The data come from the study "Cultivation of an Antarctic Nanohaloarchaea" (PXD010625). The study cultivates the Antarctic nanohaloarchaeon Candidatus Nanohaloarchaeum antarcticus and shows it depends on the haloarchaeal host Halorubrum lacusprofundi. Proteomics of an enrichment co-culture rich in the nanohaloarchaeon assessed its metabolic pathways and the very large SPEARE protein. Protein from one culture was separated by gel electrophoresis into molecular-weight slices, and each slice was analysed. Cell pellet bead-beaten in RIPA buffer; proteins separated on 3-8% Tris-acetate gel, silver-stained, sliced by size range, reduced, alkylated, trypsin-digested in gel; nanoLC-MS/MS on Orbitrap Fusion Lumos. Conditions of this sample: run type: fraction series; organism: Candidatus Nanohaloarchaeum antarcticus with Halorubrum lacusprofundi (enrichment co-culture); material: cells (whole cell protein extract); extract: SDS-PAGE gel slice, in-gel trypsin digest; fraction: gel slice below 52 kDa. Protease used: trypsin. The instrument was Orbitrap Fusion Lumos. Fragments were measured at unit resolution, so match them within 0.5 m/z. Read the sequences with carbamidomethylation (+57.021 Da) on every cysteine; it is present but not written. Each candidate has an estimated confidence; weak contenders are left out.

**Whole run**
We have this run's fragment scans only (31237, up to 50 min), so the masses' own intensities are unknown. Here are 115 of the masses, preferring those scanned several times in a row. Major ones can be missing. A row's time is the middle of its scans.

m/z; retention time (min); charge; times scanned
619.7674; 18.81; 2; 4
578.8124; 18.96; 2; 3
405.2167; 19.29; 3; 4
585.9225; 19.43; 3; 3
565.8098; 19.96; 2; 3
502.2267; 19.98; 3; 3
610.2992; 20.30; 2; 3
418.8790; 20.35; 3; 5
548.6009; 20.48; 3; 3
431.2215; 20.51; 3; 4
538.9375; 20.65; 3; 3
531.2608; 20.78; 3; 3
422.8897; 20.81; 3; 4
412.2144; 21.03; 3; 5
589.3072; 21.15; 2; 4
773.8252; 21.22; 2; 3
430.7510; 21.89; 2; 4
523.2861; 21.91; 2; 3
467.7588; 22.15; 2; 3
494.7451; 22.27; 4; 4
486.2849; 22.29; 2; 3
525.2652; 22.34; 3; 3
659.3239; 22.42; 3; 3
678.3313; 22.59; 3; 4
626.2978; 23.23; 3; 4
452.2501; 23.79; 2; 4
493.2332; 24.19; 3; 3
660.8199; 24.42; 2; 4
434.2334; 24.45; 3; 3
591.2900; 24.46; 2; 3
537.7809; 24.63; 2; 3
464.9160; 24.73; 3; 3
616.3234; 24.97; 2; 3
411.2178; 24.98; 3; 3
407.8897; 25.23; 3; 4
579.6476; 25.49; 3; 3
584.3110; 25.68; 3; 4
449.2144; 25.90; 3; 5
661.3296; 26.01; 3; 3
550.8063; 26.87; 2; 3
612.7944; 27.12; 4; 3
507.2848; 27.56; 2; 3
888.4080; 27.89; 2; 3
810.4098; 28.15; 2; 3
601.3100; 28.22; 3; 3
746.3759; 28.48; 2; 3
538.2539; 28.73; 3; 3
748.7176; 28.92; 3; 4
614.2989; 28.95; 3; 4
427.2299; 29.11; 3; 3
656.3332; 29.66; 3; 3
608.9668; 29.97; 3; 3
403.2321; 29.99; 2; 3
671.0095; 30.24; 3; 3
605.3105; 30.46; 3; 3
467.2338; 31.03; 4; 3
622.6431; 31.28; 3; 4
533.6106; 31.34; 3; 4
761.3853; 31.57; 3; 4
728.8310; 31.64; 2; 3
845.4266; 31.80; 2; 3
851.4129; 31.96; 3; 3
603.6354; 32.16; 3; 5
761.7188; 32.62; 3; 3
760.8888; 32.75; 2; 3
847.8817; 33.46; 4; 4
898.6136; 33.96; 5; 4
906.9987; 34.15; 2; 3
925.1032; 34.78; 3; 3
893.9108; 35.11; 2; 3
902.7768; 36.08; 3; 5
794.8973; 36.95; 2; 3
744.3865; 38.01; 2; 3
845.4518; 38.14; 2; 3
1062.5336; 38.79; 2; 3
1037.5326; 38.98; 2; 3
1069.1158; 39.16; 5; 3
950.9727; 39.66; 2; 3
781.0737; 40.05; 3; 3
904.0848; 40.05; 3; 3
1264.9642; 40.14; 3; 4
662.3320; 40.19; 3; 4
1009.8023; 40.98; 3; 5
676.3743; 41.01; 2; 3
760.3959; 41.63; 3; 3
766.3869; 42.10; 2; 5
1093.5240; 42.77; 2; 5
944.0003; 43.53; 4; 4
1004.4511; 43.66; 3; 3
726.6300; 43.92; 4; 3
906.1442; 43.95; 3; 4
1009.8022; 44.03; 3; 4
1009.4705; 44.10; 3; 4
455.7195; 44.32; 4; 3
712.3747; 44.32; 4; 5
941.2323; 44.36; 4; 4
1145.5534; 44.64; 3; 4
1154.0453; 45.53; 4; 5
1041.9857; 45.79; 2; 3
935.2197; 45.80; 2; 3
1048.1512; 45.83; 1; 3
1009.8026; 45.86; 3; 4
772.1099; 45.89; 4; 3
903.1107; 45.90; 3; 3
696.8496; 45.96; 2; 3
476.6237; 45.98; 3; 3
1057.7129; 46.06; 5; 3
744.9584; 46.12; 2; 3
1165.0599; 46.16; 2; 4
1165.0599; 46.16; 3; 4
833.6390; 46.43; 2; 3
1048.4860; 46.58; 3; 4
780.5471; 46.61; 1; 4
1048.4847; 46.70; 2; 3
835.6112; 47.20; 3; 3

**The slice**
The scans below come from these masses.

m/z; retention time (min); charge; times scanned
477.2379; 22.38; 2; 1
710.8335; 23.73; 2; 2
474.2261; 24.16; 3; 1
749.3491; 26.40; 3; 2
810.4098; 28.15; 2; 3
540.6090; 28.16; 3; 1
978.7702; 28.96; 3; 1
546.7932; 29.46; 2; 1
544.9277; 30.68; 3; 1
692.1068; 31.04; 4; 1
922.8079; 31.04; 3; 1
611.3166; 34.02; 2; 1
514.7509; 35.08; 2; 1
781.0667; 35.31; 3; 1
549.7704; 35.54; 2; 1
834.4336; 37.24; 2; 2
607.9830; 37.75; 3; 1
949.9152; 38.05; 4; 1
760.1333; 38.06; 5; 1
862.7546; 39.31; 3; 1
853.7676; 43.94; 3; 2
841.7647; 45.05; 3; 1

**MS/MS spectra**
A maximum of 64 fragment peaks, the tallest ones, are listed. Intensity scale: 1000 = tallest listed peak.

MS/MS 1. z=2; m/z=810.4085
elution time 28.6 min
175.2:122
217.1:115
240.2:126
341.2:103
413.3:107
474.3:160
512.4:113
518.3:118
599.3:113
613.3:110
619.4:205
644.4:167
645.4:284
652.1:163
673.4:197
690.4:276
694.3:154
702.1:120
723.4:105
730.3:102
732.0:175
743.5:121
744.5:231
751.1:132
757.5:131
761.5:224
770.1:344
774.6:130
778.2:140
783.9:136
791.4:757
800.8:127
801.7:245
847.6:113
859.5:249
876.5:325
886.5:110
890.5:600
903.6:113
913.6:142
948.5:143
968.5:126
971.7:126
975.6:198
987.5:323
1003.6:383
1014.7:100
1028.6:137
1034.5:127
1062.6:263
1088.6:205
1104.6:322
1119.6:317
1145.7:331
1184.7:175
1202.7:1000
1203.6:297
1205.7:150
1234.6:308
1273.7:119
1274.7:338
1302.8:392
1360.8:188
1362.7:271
First choice: TDTPTTLVTATGEGAGK (99%)
Peaks accounted for: 217.1: b(2) | 518.3: y(6) | 599.3: b(6)-H2O | 619.4: y(7) | 652.1: y(14)(2+) | 673.4: y(8)-NH3 | 690.4: y(8) | 730.3: b(7) | 791.4: y(9) | 801.7: precursor-H2O(2+) | 890.5: y(10) | 1003.6: y(11) | 1104.6: y(12) | 1205.7: y(13) | 1302.8: y(14)

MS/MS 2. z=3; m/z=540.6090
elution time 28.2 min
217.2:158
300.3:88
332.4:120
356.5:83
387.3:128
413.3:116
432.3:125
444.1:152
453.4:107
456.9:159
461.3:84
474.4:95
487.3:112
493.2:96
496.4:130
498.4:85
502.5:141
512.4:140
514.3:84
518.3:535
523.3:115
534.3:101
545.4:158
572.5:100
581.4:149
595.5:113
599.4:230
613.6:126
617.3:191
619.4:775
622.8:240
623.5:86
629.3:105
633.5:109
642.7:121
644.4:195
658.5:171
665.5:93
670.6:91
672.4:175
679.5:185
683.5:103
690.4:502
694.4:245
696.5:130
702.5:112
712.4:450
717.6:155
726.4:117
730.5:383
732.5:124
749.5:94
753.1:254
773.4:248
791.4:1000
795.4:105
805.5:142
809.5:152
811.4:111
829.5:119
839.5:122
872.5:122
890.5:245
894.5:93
Same neutral mass as scan 1, at another charge and at about the same time. The peaks in common include scan 1's b(2), b(7), y(6), y(7), y(8), y(9) and y(10).
First choice: TDTPTTLVTATGEGAGK (99%)
Peaks accounted for: 217.2: b(2) | 332.4: y(4) | 461.3: y(5) | 502.5: y(11)(2+) | 518.3: y(6) | 599.4: b(6)-H2O | 617.3: b(6) | 619.4: y(7) | 690.4: y(8) | 712.4: b(7)-H2O | 730.5: b(7) | 791.4: y(9) | 811.4: b(8)-H2O | 829.5: b(8) | 890.5: y(10)

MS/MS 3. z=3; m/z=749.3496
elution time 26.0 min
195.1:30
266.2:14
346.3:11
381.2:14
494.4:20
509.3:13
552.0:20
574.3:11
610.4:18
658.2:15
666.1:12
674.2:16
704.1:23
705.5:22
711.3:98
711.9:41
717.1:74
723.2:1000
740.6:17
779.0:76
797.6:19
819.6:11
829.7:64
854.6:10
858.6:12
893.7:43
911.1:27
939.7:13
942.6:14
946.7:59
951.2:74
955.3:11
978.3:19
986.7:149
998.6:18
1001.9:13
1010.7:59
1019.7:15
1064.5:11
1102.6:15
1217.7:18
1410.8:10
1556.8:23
First choice: none found

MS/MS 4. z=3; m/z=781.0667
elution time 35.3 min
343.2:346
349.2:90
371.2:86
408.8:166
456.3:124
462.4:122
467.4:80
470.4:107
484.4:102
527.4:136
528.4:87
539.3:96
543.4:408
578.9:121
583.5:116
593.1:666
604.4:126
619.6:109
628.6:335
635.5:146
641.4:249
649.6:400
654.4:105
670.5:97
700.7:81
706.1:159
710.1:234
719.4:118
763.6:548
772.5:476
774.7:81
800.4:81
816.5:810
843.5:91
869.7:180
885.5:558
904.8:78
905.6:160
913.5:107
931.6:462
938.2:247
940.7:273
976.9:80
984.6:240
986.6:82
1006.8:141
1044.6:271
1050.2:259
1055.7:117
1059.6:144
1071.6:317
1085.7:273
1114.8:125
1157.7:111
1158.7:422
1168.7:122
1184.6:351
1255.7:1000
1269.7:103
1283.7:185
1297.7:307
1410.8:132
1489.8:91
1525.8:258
First choice: LESHGERFEVLIDPDAALAMK (99%)
Peaks accounted for: 349.2: y(3) | 408.8: y(8)(2+) | 462.4: y(4) | 467.4: b(4) | 543.4: b(9)(2+) | 593.1: b(10)(2+) | 604.4: y(6) | 649.6: b(11)(2+) | 700.7: y(19)(3+) | 706.1: b(12)(2+) | 719.4: y(7) | 763.6: b(13)(2+) | 816.5: y(8) | 869.7: b(15)(2+) | 904.8: b(16)(2+) | 913.5: y(9)-H2O | 931.6: y(9) | 938.2: y(17)(2+) | 940.7: b(17)(2+) | 1006.8: y(18)(2+) | 1044.6: y(10) | 1050.2: y(19)(2+) | 1085.7: b(9) | 1114.8: y(20)(2+) | 1157.7: y(11) | 1184.6: b(10) | 1297.7: b(11) | 1410.8: b(12) | 1525.8: b(13)

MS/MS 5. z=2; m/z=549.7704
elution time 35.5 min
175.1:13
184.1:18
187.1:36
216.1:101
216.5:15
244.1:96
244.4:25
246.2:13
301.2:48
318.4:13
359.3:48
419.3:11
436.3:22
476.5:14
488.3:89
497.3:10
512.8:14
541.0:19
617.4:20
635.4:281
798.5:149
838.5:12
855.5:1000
First choice: GWGYFEIAR (99%)
Peaks accounted for: 175.1: y(1) | 216.1: a(2) | 244.1: b(2) | 246.2: y(2) | 301.2: b(3) | 359.3: y(3) | 436.3: a(4) | 488.3: y(4) | 617.4: y(5)-H2O | 635.4: y(5) | 798.5: y(6) | 855.5: y(7)

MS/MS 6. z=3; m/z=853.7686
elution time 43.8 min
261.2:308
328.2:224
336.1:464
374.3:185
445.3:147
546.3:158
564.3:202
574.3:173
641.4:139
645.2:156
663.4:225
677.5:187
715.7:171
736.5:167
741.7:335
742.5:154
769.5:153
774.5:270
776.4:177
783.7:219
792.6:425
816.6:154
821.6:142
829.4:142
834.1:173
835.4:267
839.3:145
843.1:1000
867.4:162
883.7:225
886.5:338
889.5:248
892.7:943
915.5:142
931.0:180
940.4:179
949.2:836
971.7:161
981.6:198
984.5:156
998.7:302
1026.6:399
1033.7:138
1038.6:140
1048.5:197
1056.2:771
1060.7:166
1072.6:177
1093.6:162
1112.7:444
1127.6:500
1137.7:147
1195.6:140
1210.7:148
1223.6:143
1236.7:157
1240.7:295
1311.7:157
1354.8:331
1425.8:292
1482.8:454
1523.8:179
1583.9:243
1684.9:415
First choice: DGYIDVLVTTGANLTHDSIEAIGGK (99%)
Peaks accounted for: 261.2: y(3) | 336.1: b(3) | 374.3: y(4) | 445.3: y(5) or y(9)(2+) | 546.3: b(5)-H2O | 564.3: b(5) | 574.3: y(6) | 663.4: b(6) | 741.7: y(15)(2+) | 774.5: y(8) | 776.4: b(7) | 783.7: y(16)-H2O(2+) | 792.6: y(16)(2+) | 834.1: y(17)-H2O(2+) | 843.1: y(17)(2+) | 883.7: y(18)-H2O(2+) | 889.5: y(9) | 892.7: y(18)(2+) | 949.2: y(19)(2+) | 984.5: b(19)-H2O(2+) | 998.7: y(20)(2+) | 1026.6: y(10) | 1056.2: y(21)(2+) | 1093.6: b(21)(2+) | 1112.7: y(22)(2+) | 1127.6: y(11) | 1240.7: y(12) | 1354.8: y(13) | 1425.8: y(14) | 1482.8: y(15) | 1583.9: y(16) | 1684.9: y(17)

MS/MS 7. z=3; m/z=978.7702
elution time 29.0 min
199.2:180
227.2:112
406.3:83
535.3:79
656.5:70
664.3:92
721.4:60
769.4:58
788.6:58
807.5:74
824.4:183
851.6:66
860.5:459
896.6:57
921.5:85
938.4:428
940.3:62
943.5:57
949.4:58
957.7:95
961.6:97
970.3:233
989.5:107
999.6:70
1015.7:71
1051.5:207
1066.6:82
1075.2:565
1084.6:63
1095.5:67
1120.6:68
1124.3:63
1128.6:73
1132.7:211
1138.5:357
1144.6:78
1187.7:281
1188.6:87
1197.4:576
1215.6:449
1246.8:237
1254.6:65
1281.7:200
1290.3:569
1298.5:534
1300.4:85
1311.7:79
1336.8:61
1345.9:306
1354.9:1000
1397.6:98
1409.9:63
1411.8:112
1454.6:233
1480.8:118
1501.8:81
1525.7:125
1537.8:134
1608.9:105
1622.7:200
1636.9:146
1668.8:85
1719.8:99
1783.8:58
First choice: LIESVEDGRESPPAGVCSLNCEEACR (99%)
Peaks accounted for: 199.2: a(2) | 227.2: b(2) | 406.3: y(3) | 535.3: y(4) | 664.3: y(5) | 824.4: y(6) | 851.6: y(15)-H2O(2+) | 860.5: y(15)(2+) | 921.5: y(7)-NH3 | 938.4: y(7) | 999.6: b(9) | 1051.5: y(8) | 1075.2: y(19)(2+) | 1120.6: y(9)-H2O | 1128.6: b(10) | 1132.7: y(20)(2+) | 1138.5: y(9) | 1187.7: a(11) | 1197.4: y(21)(2+) | 1215.6: b(11) | 1246.8: y(22)(2+) | 1290.3: y(23)(2+) | 1298.5: y(10) | 1300.4: b(24)(2+) | 1354.9: y(24)(2+) | 1397.6: y(11) | 1409.9: b(13) | 1454.6: y(12) | 1480.8: b(14) | 1525.7: y(13) | 1537.8: b(15) | 1608.9: a(16) | 1622.7: y(14) | 1636.9: b(16) | 1719.8: y(15)

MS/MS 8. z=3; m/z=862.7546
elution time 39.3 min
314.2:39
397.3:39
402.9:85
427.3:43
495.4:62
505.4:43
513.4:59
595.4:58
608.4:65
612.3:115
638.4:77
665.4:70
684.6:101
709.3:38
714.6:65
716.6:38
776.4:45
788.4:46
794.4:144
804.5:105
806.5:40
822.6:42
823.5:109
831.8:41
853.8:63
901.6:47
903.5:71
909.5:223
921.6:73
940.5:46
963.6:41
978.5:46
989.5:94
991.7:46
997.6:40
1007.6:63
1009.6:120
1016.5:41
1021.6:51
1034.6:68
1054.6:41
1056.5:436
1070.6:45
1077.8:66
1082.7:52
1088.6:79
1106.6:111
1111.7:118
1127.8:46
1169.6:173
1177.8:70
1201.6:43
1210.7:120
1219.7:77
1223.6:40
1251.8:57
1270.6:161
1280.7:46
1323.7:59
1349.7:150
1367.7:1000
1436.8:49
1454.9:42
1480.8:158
First choice: NAPTDLPNPSVLPTIFDECQTTR (99%)
Peaks accounted for: 505.4: y(4) | 595.4: b(6)-NH3 | 612.3: b(6) | 665.4: y(5) | 684.6: y(11)(2+) | 776.4: y(6)-H2O | 794.4: y(6) | 806.5: b(8)-NH3 | 823.5: b(8) | 903.5: b(9)-NH3 | 909.5: y(7) | 989.5: b(10)-H2O | 1007.6: b(10) | 1056.5: y(8) | 1088.6: b(11)-H2O | 1106.6: b(11) | 1169.6: y(9) | 1219.7: b(12) | 1270.6: y(10) | 1349.7: y(11)-H2O | 1367.7: y(11) | 1480.8: y(12)

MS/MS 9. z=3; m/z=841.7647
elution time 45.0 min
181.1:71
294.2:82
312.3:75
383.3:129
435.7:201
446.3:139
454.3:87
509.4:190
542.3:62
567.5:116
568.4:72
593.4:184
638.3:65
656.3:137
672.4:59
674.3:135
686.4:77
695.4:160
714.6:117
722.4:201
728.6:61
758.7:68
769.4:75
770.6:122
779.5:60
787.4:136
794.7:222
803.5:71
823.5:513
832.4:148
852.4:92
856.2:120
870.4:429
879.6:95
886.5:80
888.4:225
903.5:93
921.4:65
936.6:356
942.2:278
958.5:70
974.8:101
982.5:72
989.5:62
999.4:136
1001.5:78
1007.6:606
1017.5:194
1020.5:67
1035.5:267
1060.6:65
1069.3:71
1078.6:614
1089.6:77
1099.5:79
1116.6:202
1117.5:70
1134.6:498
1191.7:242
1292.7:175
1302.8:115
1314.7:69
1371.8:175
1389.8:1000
First choice: not identified

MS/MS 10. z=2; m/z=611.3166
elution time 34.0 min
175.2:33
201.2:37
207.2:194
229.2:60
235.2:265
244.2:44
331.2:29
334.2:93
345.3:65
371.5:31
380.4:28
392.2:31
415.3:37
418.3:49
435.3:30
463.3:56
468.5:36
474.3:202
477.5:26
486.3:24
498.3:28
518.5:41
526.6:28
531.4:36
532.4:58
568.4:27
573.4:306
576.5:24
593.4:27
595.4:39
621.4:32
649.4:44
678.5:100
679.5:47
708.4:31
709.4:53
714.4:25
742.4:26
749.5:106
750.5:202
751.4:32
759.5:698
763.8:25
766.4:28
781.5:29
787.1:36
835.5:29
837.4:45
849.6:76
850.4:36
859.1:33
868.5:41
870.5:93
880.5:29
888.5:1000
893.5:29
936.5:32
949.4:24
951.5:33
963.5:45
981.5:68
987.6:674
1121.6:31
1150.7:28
First choice: AYVEWVEAVR (99%)
Peaks accounted for: 175.2: y(1) | 207.2: a(2) | 235.2: b(2) | 334.2: b(3) | 345.3: y(3) | 435.3: a(4) | 463.3: b(4) | 474.3: y(4) | 573.4: y(5) | 621.4: a(5) | 649.4: b(5) | 759.5: y(6) | 870.5: y(7)-H2O | 888.5: y(7) | 987.6: y(8) | 1150.7: y(9)

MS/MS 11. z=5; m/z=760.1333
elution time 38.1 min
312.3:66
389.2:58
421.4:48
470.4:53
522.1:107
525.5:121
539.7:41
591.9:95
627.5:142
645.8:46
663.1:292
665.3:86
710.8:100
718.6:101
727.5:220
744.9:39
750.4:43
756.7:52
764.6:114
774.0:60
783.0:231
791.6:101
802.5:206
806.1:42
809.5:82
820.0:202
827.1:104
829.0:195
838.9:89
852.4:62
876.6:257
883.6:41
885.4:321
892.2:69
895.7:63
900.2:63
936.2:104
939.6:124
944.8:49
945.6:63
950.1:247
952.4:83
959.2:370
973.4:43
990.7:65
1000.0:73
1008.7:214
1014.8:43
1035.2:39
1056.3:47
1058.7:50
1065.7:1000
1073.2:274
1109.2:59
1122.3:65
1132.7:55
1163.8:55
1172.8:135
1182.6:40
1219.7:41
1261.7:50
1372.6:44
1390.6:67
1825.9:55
First choice: EADDIRDEADEMHELFVEAQEAADQHHEDFVR (99%)
Peaks accounted for: 421.4: y(3) | 470.4: y(7)(2+) | 591.9: y(9)(2+) | 627.5: y(10)(2+) or y(16)(3+) | 663.1: y(11)(2+) | 665.3: y(5) | 727.5: y(12)(2+) | 756.7: precursor-H2O(5+) | 764.6: b(13)(2+) | 791.6: y(13)(2+) | 802.5: y(6) | 827.1: y(14)(2+) | 829.0: b(14)(2+) | 876.6: b(15)-H2O(2+) | 885.4: b(15)(2+) | 939.6: y(7) | 950.1: b(16)-H2O(2+) | 959.2: b(16)(2+) | 1008.7: b(17)(2+) | 1014.8: y(17)(2+) | 1073.2: b(18)(2+) | 1172.8: b(20)(2+) | 1182.6: y(9) | 1372.6: b(12)-H2O | 1390.6: b(12)

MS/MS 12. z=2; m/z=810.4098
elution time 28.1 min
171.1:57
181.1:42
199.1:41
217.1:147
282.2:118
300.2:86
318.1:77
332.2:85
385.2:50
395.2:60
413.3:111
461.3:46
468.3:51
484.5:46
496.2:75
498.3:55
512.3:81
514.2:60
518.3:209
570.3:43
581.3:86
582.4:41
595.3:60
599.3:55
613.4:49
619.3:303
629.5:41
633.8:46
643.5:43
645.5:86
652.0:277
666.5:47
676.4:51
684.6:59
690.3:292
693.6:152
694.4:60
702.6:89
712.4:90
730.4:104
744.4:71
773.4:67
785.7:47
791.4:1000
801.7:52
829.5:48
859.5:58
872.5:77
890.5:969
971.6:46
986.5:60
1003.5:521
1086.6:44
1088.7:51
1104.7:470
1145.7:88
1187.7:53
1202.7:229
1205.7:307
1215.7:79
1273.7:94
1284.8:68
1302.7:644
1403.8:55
Same neutral mass as scan 2, in a different charge state and at about the same time. Shared peaks include scan 2's b(8), y(4), y(5), y(6), y(7), y(8), y(9) and y(10).
First choice: TDTPTTLVTATGEGAGK (99%)
Peaks accounted for: 199.1: b(2)-H2O | 217.1: b(2) | 300.2: b(3)-H2O | 318.1: b(3) | 332.2: y(4) | 461.3: y(5) | 498.3: b(5)-H2O | 518.3: y(6) | 599.3: b(6)-H2O | 619.3: y(7) | 652.0: y(14)(2+) | 690.3: y(8) | 693.6: y(15)-H2O(2+) | 702.6: y(15)(2+) | 712.4: b(7)-H2O | 730.4: b(7) | 773.4: y(9)-H2O | 791.4: y(9) | 829.5: b(8) | 872.5: y(10)-H2O | 890.5: y(10) | 986.5: y(11)-NH3 | 1003.5: y(11) | 1086.6: y(12)-H2O | 1104.7: y(12) | 1187.7: y(13)-H2O | 1205.7: y(13) | 1284.8: y(14)-H2O | 1302.7: y(14) | 1403.8: y(15)

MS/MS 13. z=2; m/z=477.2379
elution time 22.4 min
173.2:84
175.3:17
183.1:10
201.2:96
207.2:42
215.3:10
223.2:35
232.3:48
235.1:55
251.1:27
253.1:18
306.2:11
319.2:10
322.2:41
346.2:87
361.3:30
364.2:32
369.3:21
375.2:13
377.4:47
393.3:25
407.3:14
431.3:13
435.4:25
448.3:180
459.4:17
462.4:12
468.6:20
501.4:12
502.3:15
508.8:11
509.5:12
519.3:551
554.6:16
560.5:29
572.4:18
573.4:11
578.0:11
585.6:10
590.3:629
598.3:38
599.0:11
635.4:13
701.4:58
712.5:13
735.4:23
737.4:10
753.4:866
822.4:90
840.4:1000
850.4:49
First choice: ISYAASEGR (99%)
Peaks accounted for: 173.2: a(2) | 201.2: b(2) | 232.3: y(2) | 346.2: b(3)-H2O | 361.3: y(3) | 364.2: b(3) | 377.4: y(7)(2+) | 435.4: b(4) | 448.3: y(4) | 519.3: y(5) | 590.3: y(6) | 735.4: y(7)-H2O | 753.4: y(7) | 822.4: y(8)-H2O | 840.4: y(8)

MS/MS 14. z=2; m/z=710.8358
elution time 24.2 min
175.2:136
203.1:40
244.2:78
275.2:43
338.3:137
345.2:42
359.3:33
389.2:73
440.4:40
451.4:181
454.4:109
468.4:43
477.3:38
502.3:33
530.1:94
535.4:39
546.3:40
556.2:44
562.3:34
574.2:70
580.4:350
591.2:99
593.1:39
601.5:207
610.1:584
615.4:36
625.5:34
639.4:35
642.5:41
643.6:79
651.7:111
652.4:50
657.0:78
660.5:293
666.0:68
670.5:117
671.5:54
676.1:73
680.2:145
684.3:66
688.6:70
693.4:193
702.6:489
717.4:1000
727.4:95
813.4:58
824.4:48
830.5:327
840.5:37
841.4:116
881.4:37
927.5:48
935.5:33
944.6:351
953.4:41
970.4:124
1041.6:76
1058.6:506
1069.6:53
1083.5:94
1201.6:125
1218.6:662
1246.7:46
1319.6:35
First choice: TTCNNIHEIYR (99%)
Peaks accounted for: 175.2: y(1) or a(2) | 203.1: b(2) | 338.3: y(2) | 345.2: b(3)-H2O | 359.3: y(5)(2+) | 451.4: y(3) | 477.3: b(4) | 530.1: y(8)(2+) | 562.3: y(4)-H2O | 574.2: b(5)-NH3 | 580.4: y(4) | 591.2: b(5) | 610.1: y(9)(2+) | 660.5: y(10)(2+) | 717.4: y(5) | 824.4: b(7)-NH3 | 830.5: y(6) | 841.4: b(7) | 927.5: y(7)-NH3 | 944.6: y(7) | 953.4: b(8)-NH3 | 970.4: b(8) | 1041.6: y(8)-NH3 | 1058.6: y(8) | 1083.5: b(9) | 1201.6: y(9)-NH3 | 1218.6: y(9) | 1246.7: b(10) | 1319.6: y(10)

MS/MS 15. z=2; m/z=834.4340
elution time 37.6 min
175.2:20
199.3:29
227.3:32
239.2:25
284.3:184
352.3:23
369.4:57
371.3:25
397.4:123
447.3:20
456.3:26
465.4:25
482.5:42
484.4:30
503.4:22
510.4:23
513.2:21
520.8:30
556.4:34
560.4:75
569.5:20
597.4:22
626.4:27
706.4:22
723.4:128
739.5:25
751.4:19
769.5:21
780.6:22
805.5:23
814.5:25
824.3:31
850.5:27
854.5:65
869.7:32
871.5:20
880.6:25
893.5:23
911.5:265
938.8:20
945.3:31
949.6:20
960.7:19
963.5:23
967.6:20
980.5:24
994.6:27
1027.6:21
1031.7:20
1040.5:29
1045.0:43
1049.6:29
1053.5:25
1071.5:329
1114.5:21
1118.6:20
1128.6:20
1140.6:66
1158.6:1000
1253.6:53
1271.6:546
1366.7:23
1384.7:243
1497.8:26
First choice: GLILLSCGMYGNTLR (99%)
Peaks accounted for: 175.2: y(1) | 284.3: b(3) | 369.4: a(4) | 371.3: y(3)-H2O | 397.4: b(4) | 456.3: y(8)(2+) | 482.5: a(5) | 503.4: y(4) | 510.4: b(5) | 560.4: y(5) | 569.5: a(6) | 597.4: b(6) | 706.4: y(6)-NH3 | 723.4: y(6) | 739.5: b(7)-H2O | 814.5: b(8) | 854.5: y(7) | 893.5: y(8)-H2O | 911.5: y(8) | 1053.5: y(9)-H2O | 1071.5: y(9) | 1140.6: y(10)-H2O | 1158.6: y(10) | 1253.6: y(11)-H2O | 1271.6: y(11) | 1366.7: y(12)-H2O | 1384.7: y(12) | 1497.8: y(13)

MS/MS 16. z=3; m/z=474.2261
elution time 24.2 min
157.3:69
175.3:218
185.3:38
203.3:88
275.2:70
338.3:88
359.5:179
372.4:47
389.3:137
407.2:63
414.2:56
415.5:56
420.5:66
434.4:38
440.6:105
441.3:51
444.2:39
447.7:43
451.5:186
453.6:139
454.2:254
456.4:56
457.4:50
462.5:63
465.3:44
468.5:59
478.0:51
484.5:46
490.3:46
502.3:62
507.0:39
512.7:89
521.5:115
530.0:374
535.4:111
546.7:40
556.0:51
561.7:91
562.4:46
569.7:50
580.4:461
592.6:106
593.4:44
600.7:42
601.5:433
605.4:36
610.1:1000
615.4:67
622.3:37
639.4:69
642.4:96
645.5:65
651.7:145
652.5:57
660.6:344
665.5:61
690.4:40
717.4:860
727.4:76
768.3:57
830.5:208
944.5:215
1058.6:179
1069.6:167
Same neutral mass as scan 14, at another charge and at about the same time. Shared peaks include that scan's y(5), y(5)(2+), y(6), y(7), y(8), y(8)(2+), y(9)(2+) and y(10)(2+).
First choice: TTCNNIHEIYR (99%)
Peaks accounted for: 157.3: y(1)-H2O | 175.3: y(1) or a(2) | 203.3: b(2) | 338.3: y(2) | 359.5: y(5)(2+) | 440.6: y(10)(3+) | 451.5: y(3) | 530.0: y(8)(2+) | 562.4: y(4)-H2O | 580.4: y(4) | 610.1: y(9)(2+) | 660.6: y(10)(2+) | 717.4: y(5) | 830.5: y(6) | 944.5: y(7) | 1058.6: y(8)

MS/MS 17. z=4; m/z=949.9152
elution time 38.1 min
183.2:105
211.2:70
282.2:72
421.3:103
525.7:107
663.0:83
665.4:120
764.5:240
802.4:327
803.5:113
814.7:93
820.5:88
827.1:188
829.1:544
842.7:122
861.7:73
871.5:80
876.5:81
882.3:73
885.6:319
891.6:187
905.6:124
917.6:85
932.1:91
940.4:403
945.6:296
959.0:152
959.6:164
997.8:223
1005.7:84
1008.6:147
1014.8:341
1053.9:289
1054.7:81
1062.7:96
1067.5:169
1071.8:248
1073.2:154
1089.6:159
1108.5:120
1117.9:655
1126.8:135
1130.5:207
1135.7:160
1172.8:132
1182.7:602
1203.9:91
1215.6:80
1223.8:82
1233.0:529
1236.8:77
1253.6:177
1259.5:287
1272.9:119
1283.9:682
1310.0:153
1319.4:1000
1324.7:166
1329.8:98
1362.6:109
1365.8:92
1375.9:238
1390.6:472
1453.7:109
Same neutral mass as scan 11, at another charge and at about the same time. Recurring here: that scan's b(20)(2+), y(3), y(5), y(6), y(9), y(11)(2+), y(14)(2+) and y(17)(2+).
First choice: EADDIRDEADEMHELFVEAQEAADQHHEDFVR (99%)
Peaks accounted for: 183.2: b(2)-H2O | 211.2: y(3)(2+) | 421.3: y(3) | 663.0: y(11)(2+) | 665.4: y(5) | 764.5: b(13)(2+) | 802.4: y(6) | 803.5: y(6) 13C | 827.1: y(14)(2+) | 829.1: b(14)(2+) | 885.6: b(15)(2+) | 891.6: y(15)(2+) | 932.1: y(16)-H2O(2+) | 940.4: y(16)(2+) | 945.6: precursor-H2O(4+) | 959.0: b(16)(2+) | 1005.7: y(17)-H2O(2+) | 1008.6: b(17)(2+) | 1014.8: y(17)(2+) | 1067.5: y(8) | 1073.2: b(18)(2+) | 1108.5: b(19)(2+) | 1130.5: b(10) | 1135.7: y(19)(2+) | 1172.8: b(20)(2+) | 1182.7: y(9) | 1253.6: y(10) | 1259.5: b(11) | 1272.9: b(22)(2+) | 1324.7: y(11) | 1362.6: a(12) | 1365.8: b(24)(2+) | 1390.6: b(12) | 1453.7: y(12)

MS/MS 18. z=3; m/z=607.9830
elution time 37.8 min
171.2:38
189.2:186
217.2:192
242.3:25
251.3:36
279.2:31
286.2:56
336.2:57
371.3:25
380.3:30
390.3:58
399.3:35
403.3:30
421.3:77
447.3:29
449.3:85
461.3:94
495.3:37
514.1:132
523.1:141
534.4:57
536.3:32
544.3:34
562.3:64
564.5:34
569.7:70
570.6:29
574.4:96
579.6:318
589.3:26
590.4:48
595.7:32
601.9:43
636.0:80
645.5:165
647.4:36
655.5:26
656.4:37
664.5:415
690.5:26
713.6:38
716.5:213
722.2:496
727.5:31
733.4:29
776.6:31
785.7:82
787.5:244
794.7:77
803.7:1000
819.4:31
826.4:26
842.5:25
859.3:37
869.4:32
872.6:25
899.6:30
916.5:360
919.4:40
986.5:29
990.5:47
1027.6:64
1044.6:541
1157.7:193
First choice: SEYDGLIQEAAALASKR (99%)
Peaks accounted for: 189.2: a(2) | 217.2: b(2) | 286.2: y(2)-NH3 | 380.3: b(3) | 390.3: y(3) | 461.3: y(4) | 495.3: b(4) | 523.1: y(10)(2+) | 574.4: y(5) | 579.6: y(11)(2+) | 589.3: b(11)(2+) | 636.0: y(12)(2+) | 645.5: y(6) | 647.4: b(6)-H2O | 664.5: y(13)(2+) | 716.5: y(7) | 722.2: y(14)(2+) | 787.5: y(8) | 803.7: y(15)(2+) | 899.6: y(9)-NH3 | 916.5: y(9) | 1027.6: y(10)-NH3 | 1044.6: y(10) | 1157.7: y(11)

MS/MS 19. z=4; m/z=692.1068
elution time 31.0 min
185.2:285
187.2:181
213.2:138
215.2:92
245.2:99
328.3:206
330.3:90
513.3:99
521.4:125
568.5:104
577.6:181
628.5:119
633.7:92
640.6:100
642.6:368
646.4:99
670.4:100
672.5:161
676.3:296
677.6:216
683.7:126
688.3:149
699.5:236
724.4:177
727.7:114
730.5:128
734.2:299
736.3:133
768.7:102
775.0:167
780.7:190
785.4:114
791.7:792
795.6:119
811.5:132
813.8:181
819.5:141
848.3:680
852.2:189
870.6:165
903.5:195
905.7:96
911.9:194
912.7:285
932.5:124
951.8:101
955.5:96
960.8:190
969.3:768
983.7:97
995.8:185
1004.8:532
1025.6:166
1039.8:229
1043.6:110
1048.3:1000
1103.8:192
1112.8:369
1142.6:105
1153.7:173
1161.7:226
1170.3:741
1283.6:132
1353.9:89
First choice: VLDVDESANQIDLSIKDVNEHQRK (99%)
Peaks accounted for: 185.2: a(2) | 213.2: b(2) | 328.3: b(3) | 513.3: y(8)(2+) | 568.5: y(4) | 577.6: y(9)(2+) | 677.6: y(11)(2+) | 734.2: y(12)(2+) | 780.7: y(20)(3+) | 791.7: y(13)(2+) | 811.5: y(6) | 813.8: y(21)(3+) | 848.3: y(14)(2+) | 911.9: y(15)(2+) | 969.3: y(16)(2+) | 1004.8: y(17)(2+) | 1025.6: y(8) | 1048.3: y(18)(2+) | 1112.8: y(19)(2+) | 1153.7: y(9) | 1170.3: y(20)(2+) | 1353.9: y(11)

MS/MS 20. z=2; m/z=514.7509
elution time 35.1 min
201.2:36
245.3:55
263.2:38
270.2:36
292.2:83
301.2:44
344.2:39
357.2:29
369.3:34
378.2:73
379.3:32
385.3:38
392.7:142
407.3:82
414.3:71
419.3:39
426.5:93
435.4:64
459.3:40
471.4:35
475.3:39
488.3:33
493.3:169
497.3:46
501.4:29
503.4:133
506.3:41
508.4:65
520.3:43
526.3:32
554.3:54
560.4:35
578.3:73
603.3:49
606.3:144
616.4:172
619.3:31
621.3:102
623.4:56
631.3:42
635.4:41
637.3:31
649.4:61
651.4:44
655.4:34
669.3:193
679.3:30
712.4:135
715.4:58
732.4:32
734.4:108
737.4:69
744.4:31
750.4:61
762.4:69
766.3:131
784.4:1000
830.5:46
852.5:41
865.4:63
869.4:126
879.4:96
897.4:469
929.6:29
First choice: YKDFDDLL (99%)
Peaks accounted for: 245.3: y(2) | 292.2: b(2) | 392.7: b(6)(2+) | 407.3: b(3) | 475.3: y(4) | 526.3: a(4) | 554.3: b(4) | 651.4: b(5)-H2O | 669.3: b(5) | 737.4: y(6) | 766.3: b(6)-H2O | 784.4: b(6) | 865.4: y(7) | 869.4: a(7) | 879.4: b(7)-H2O | 897.4: b(7)

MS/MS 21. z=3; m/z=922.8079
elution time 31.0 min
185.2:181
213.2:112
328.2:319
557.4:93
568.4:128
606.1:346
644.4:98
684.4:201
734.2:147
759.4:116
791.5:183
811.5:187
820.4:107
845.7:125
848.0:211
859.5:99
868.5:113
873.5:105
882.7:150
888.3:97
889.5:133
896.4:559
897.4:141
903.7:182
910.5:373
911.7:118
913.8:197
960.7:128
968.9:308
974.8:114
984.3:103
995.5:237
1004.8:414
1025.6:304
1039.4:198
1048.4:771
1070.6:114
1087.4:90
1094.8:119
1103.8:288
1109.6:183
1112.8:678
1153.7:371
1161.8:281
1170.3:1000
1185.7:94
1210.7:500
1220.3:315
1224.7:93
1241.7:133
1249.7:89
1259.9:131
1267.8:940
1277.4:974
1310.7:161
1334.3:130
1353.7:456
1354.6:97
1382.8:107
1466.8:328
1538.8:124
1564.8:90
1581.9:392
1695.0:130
First choice: VLDVDESANQIDLSIKDVNEHQRK with an M+1 precursor (99%)
Peaks accounted for: 185.2: a(2) | 213.2: b(2) | 328.2: b(3) | 568.4: y(4) | 734.2: y(12)(2+) | 791.5: y(13)(2+) | 811.5: y(6) | 848.0: y(14)(2+) | 889.5: y(23)(3+) | 910.5: y(7) | 911.7: y(7) 13C | 968.9: y(16)(2+) | 995.5: y(17)-H2O(2+) | 1004.8: y(17)(2+) | 1025.6: y(8) | 1048.4: y(18)(2+) | 1103.8: y(19)-H2O(2+) | 1112.8: y(19)(2+) | 1153.7: y(9) | 1170.3: y(20)(2+) | 1210.7: y(21)-H2O(2+) | 1249.7: y(10)-NH3 | 1277.4: y(22)(2+) | 1353.7: y(11) | 1354.6: y(11) 13C | 1466.8: y(12) | 1564.8: y(13)-NH3 | 1581.9: y(13) | 1695.0: y(14)

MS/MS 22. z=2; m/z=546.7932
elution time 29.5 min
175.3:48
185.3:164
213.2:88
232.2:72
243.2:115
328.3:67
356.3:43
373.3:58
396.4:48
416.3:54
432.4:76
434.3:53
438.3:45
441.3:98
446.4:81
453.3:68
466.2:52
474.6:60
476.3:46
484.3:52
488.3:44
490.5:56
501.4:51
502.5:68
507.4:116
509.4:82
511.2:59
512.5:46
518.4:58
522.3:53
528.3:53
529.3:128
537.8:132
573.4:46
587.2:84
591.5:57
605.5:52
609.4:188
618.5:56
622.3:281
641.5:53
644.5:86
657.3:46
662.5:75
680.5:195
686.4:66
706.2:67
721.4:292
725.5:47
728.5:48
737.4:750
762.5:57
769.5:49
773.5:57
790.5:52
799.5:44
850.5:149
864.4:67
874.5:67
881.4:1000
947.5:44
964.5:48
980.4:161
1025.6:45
First choice: GANLGAYTLGR (99%)
Peaks accounted for: 175.3: y(1) | 232.2: y(2) | 243.2: b(3) | 356.3: b(4) | 446.4: y(4) | 484.3: b(6) | 509.4: y(10)-H2O(2+) | 518.4: y(10)(2+) | 537.8: precursor-H2O(2+) | 591.5: y(5)-H2O | 609.4: y(5) | 662.5: y(6)-H2O | 680.5: y(6) | 737.4: y(7) | 850.5: y(8) | 964.5: y(9)

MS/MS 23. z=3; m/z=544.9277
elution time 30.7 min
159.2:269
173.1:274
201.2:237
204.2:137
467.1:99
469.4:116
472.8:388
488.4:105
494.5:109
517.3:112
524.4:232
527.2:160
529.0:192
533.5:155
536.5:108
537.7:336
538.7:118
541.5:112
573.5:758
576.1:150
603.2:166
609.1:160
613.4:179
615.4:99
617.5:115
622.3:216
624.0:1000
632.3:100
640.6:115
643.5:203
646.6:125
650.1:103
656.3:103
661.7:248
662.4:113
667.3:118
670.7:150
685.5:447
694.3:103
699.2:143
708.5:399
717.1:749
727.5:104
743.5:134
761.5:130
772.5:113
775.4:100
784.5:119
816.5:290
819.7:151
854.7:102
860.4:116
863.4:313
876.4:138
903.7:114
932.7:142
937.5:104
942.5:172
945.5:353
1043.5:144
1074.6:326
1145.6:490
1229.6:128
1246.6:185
First choice: AEWTAEEMPRLDGK (99%)
Peaks accounted for: 159.2: imm(W) | 173.1: a(2) | 201.2: b(2) | 204.2: y(2) | 488.4: b(4) | 537.7: y(9)(2+) | 573.5: y(10)(2+) | 624.0: y(11)(2+) | 685.5: y(6) | 717.1: y(12)(2+) | 772.5: y(13)-H2O(2+) | 816.5: y(7) | 945.5: y(8) | 1074.6: y(9) | 1145.6: y(10) | 1229.6: y(11)-NH3 | 1246.6: y(11)

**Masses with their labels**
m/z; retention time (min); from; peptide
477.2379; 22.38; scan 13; ISYAASEGR
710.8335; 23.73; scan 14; TTCNNIHEIYR
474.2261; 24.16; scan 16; TTCNNIHEIYR
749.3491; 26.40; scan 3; unassigned
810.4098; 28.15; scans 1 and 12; TDTPTTLVTATGEGAGK
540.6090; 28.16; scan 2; TDTPTTLVTATGEGAGK
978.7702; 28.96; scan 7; LIESVEDGRESPPAGVCSLNCEEACR
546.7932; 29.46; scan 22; GANLGAYTLGR
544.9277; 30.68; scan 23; AEWTAEEMPRLDGK
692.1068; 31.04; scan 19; VLDVDESANQIDLSIKDVNEHQRK
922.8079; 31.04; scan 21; VLDVDESANQIDLSIKDVNEHQRK with an M+1 precursor
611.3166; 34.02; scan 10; AYVEWVEAVR
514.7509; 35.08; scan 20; YKDFDDLL
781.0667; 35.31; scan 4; LESHGERFEVLIDPDAALAMK
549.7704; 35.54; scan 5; GWGYFEIAR
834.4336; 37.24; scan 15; GLILLSCGMYGNTLR
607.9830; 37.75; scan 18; SEYDGLIQEAAALASKR
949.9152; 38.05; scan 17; EADDIRDEADEMHELFVEAQEAADQHHEDFVR
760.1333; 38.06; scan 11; EADDIRDEADEMHELFVEAQEAADQHHEDFVR
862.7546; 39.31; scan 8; NAPTDLPNPSVLPTIFDECQTTR
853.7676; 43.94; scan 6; DGYIDVLVTTGANLTHDSIEAIGGK
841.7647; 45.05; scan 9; unassigned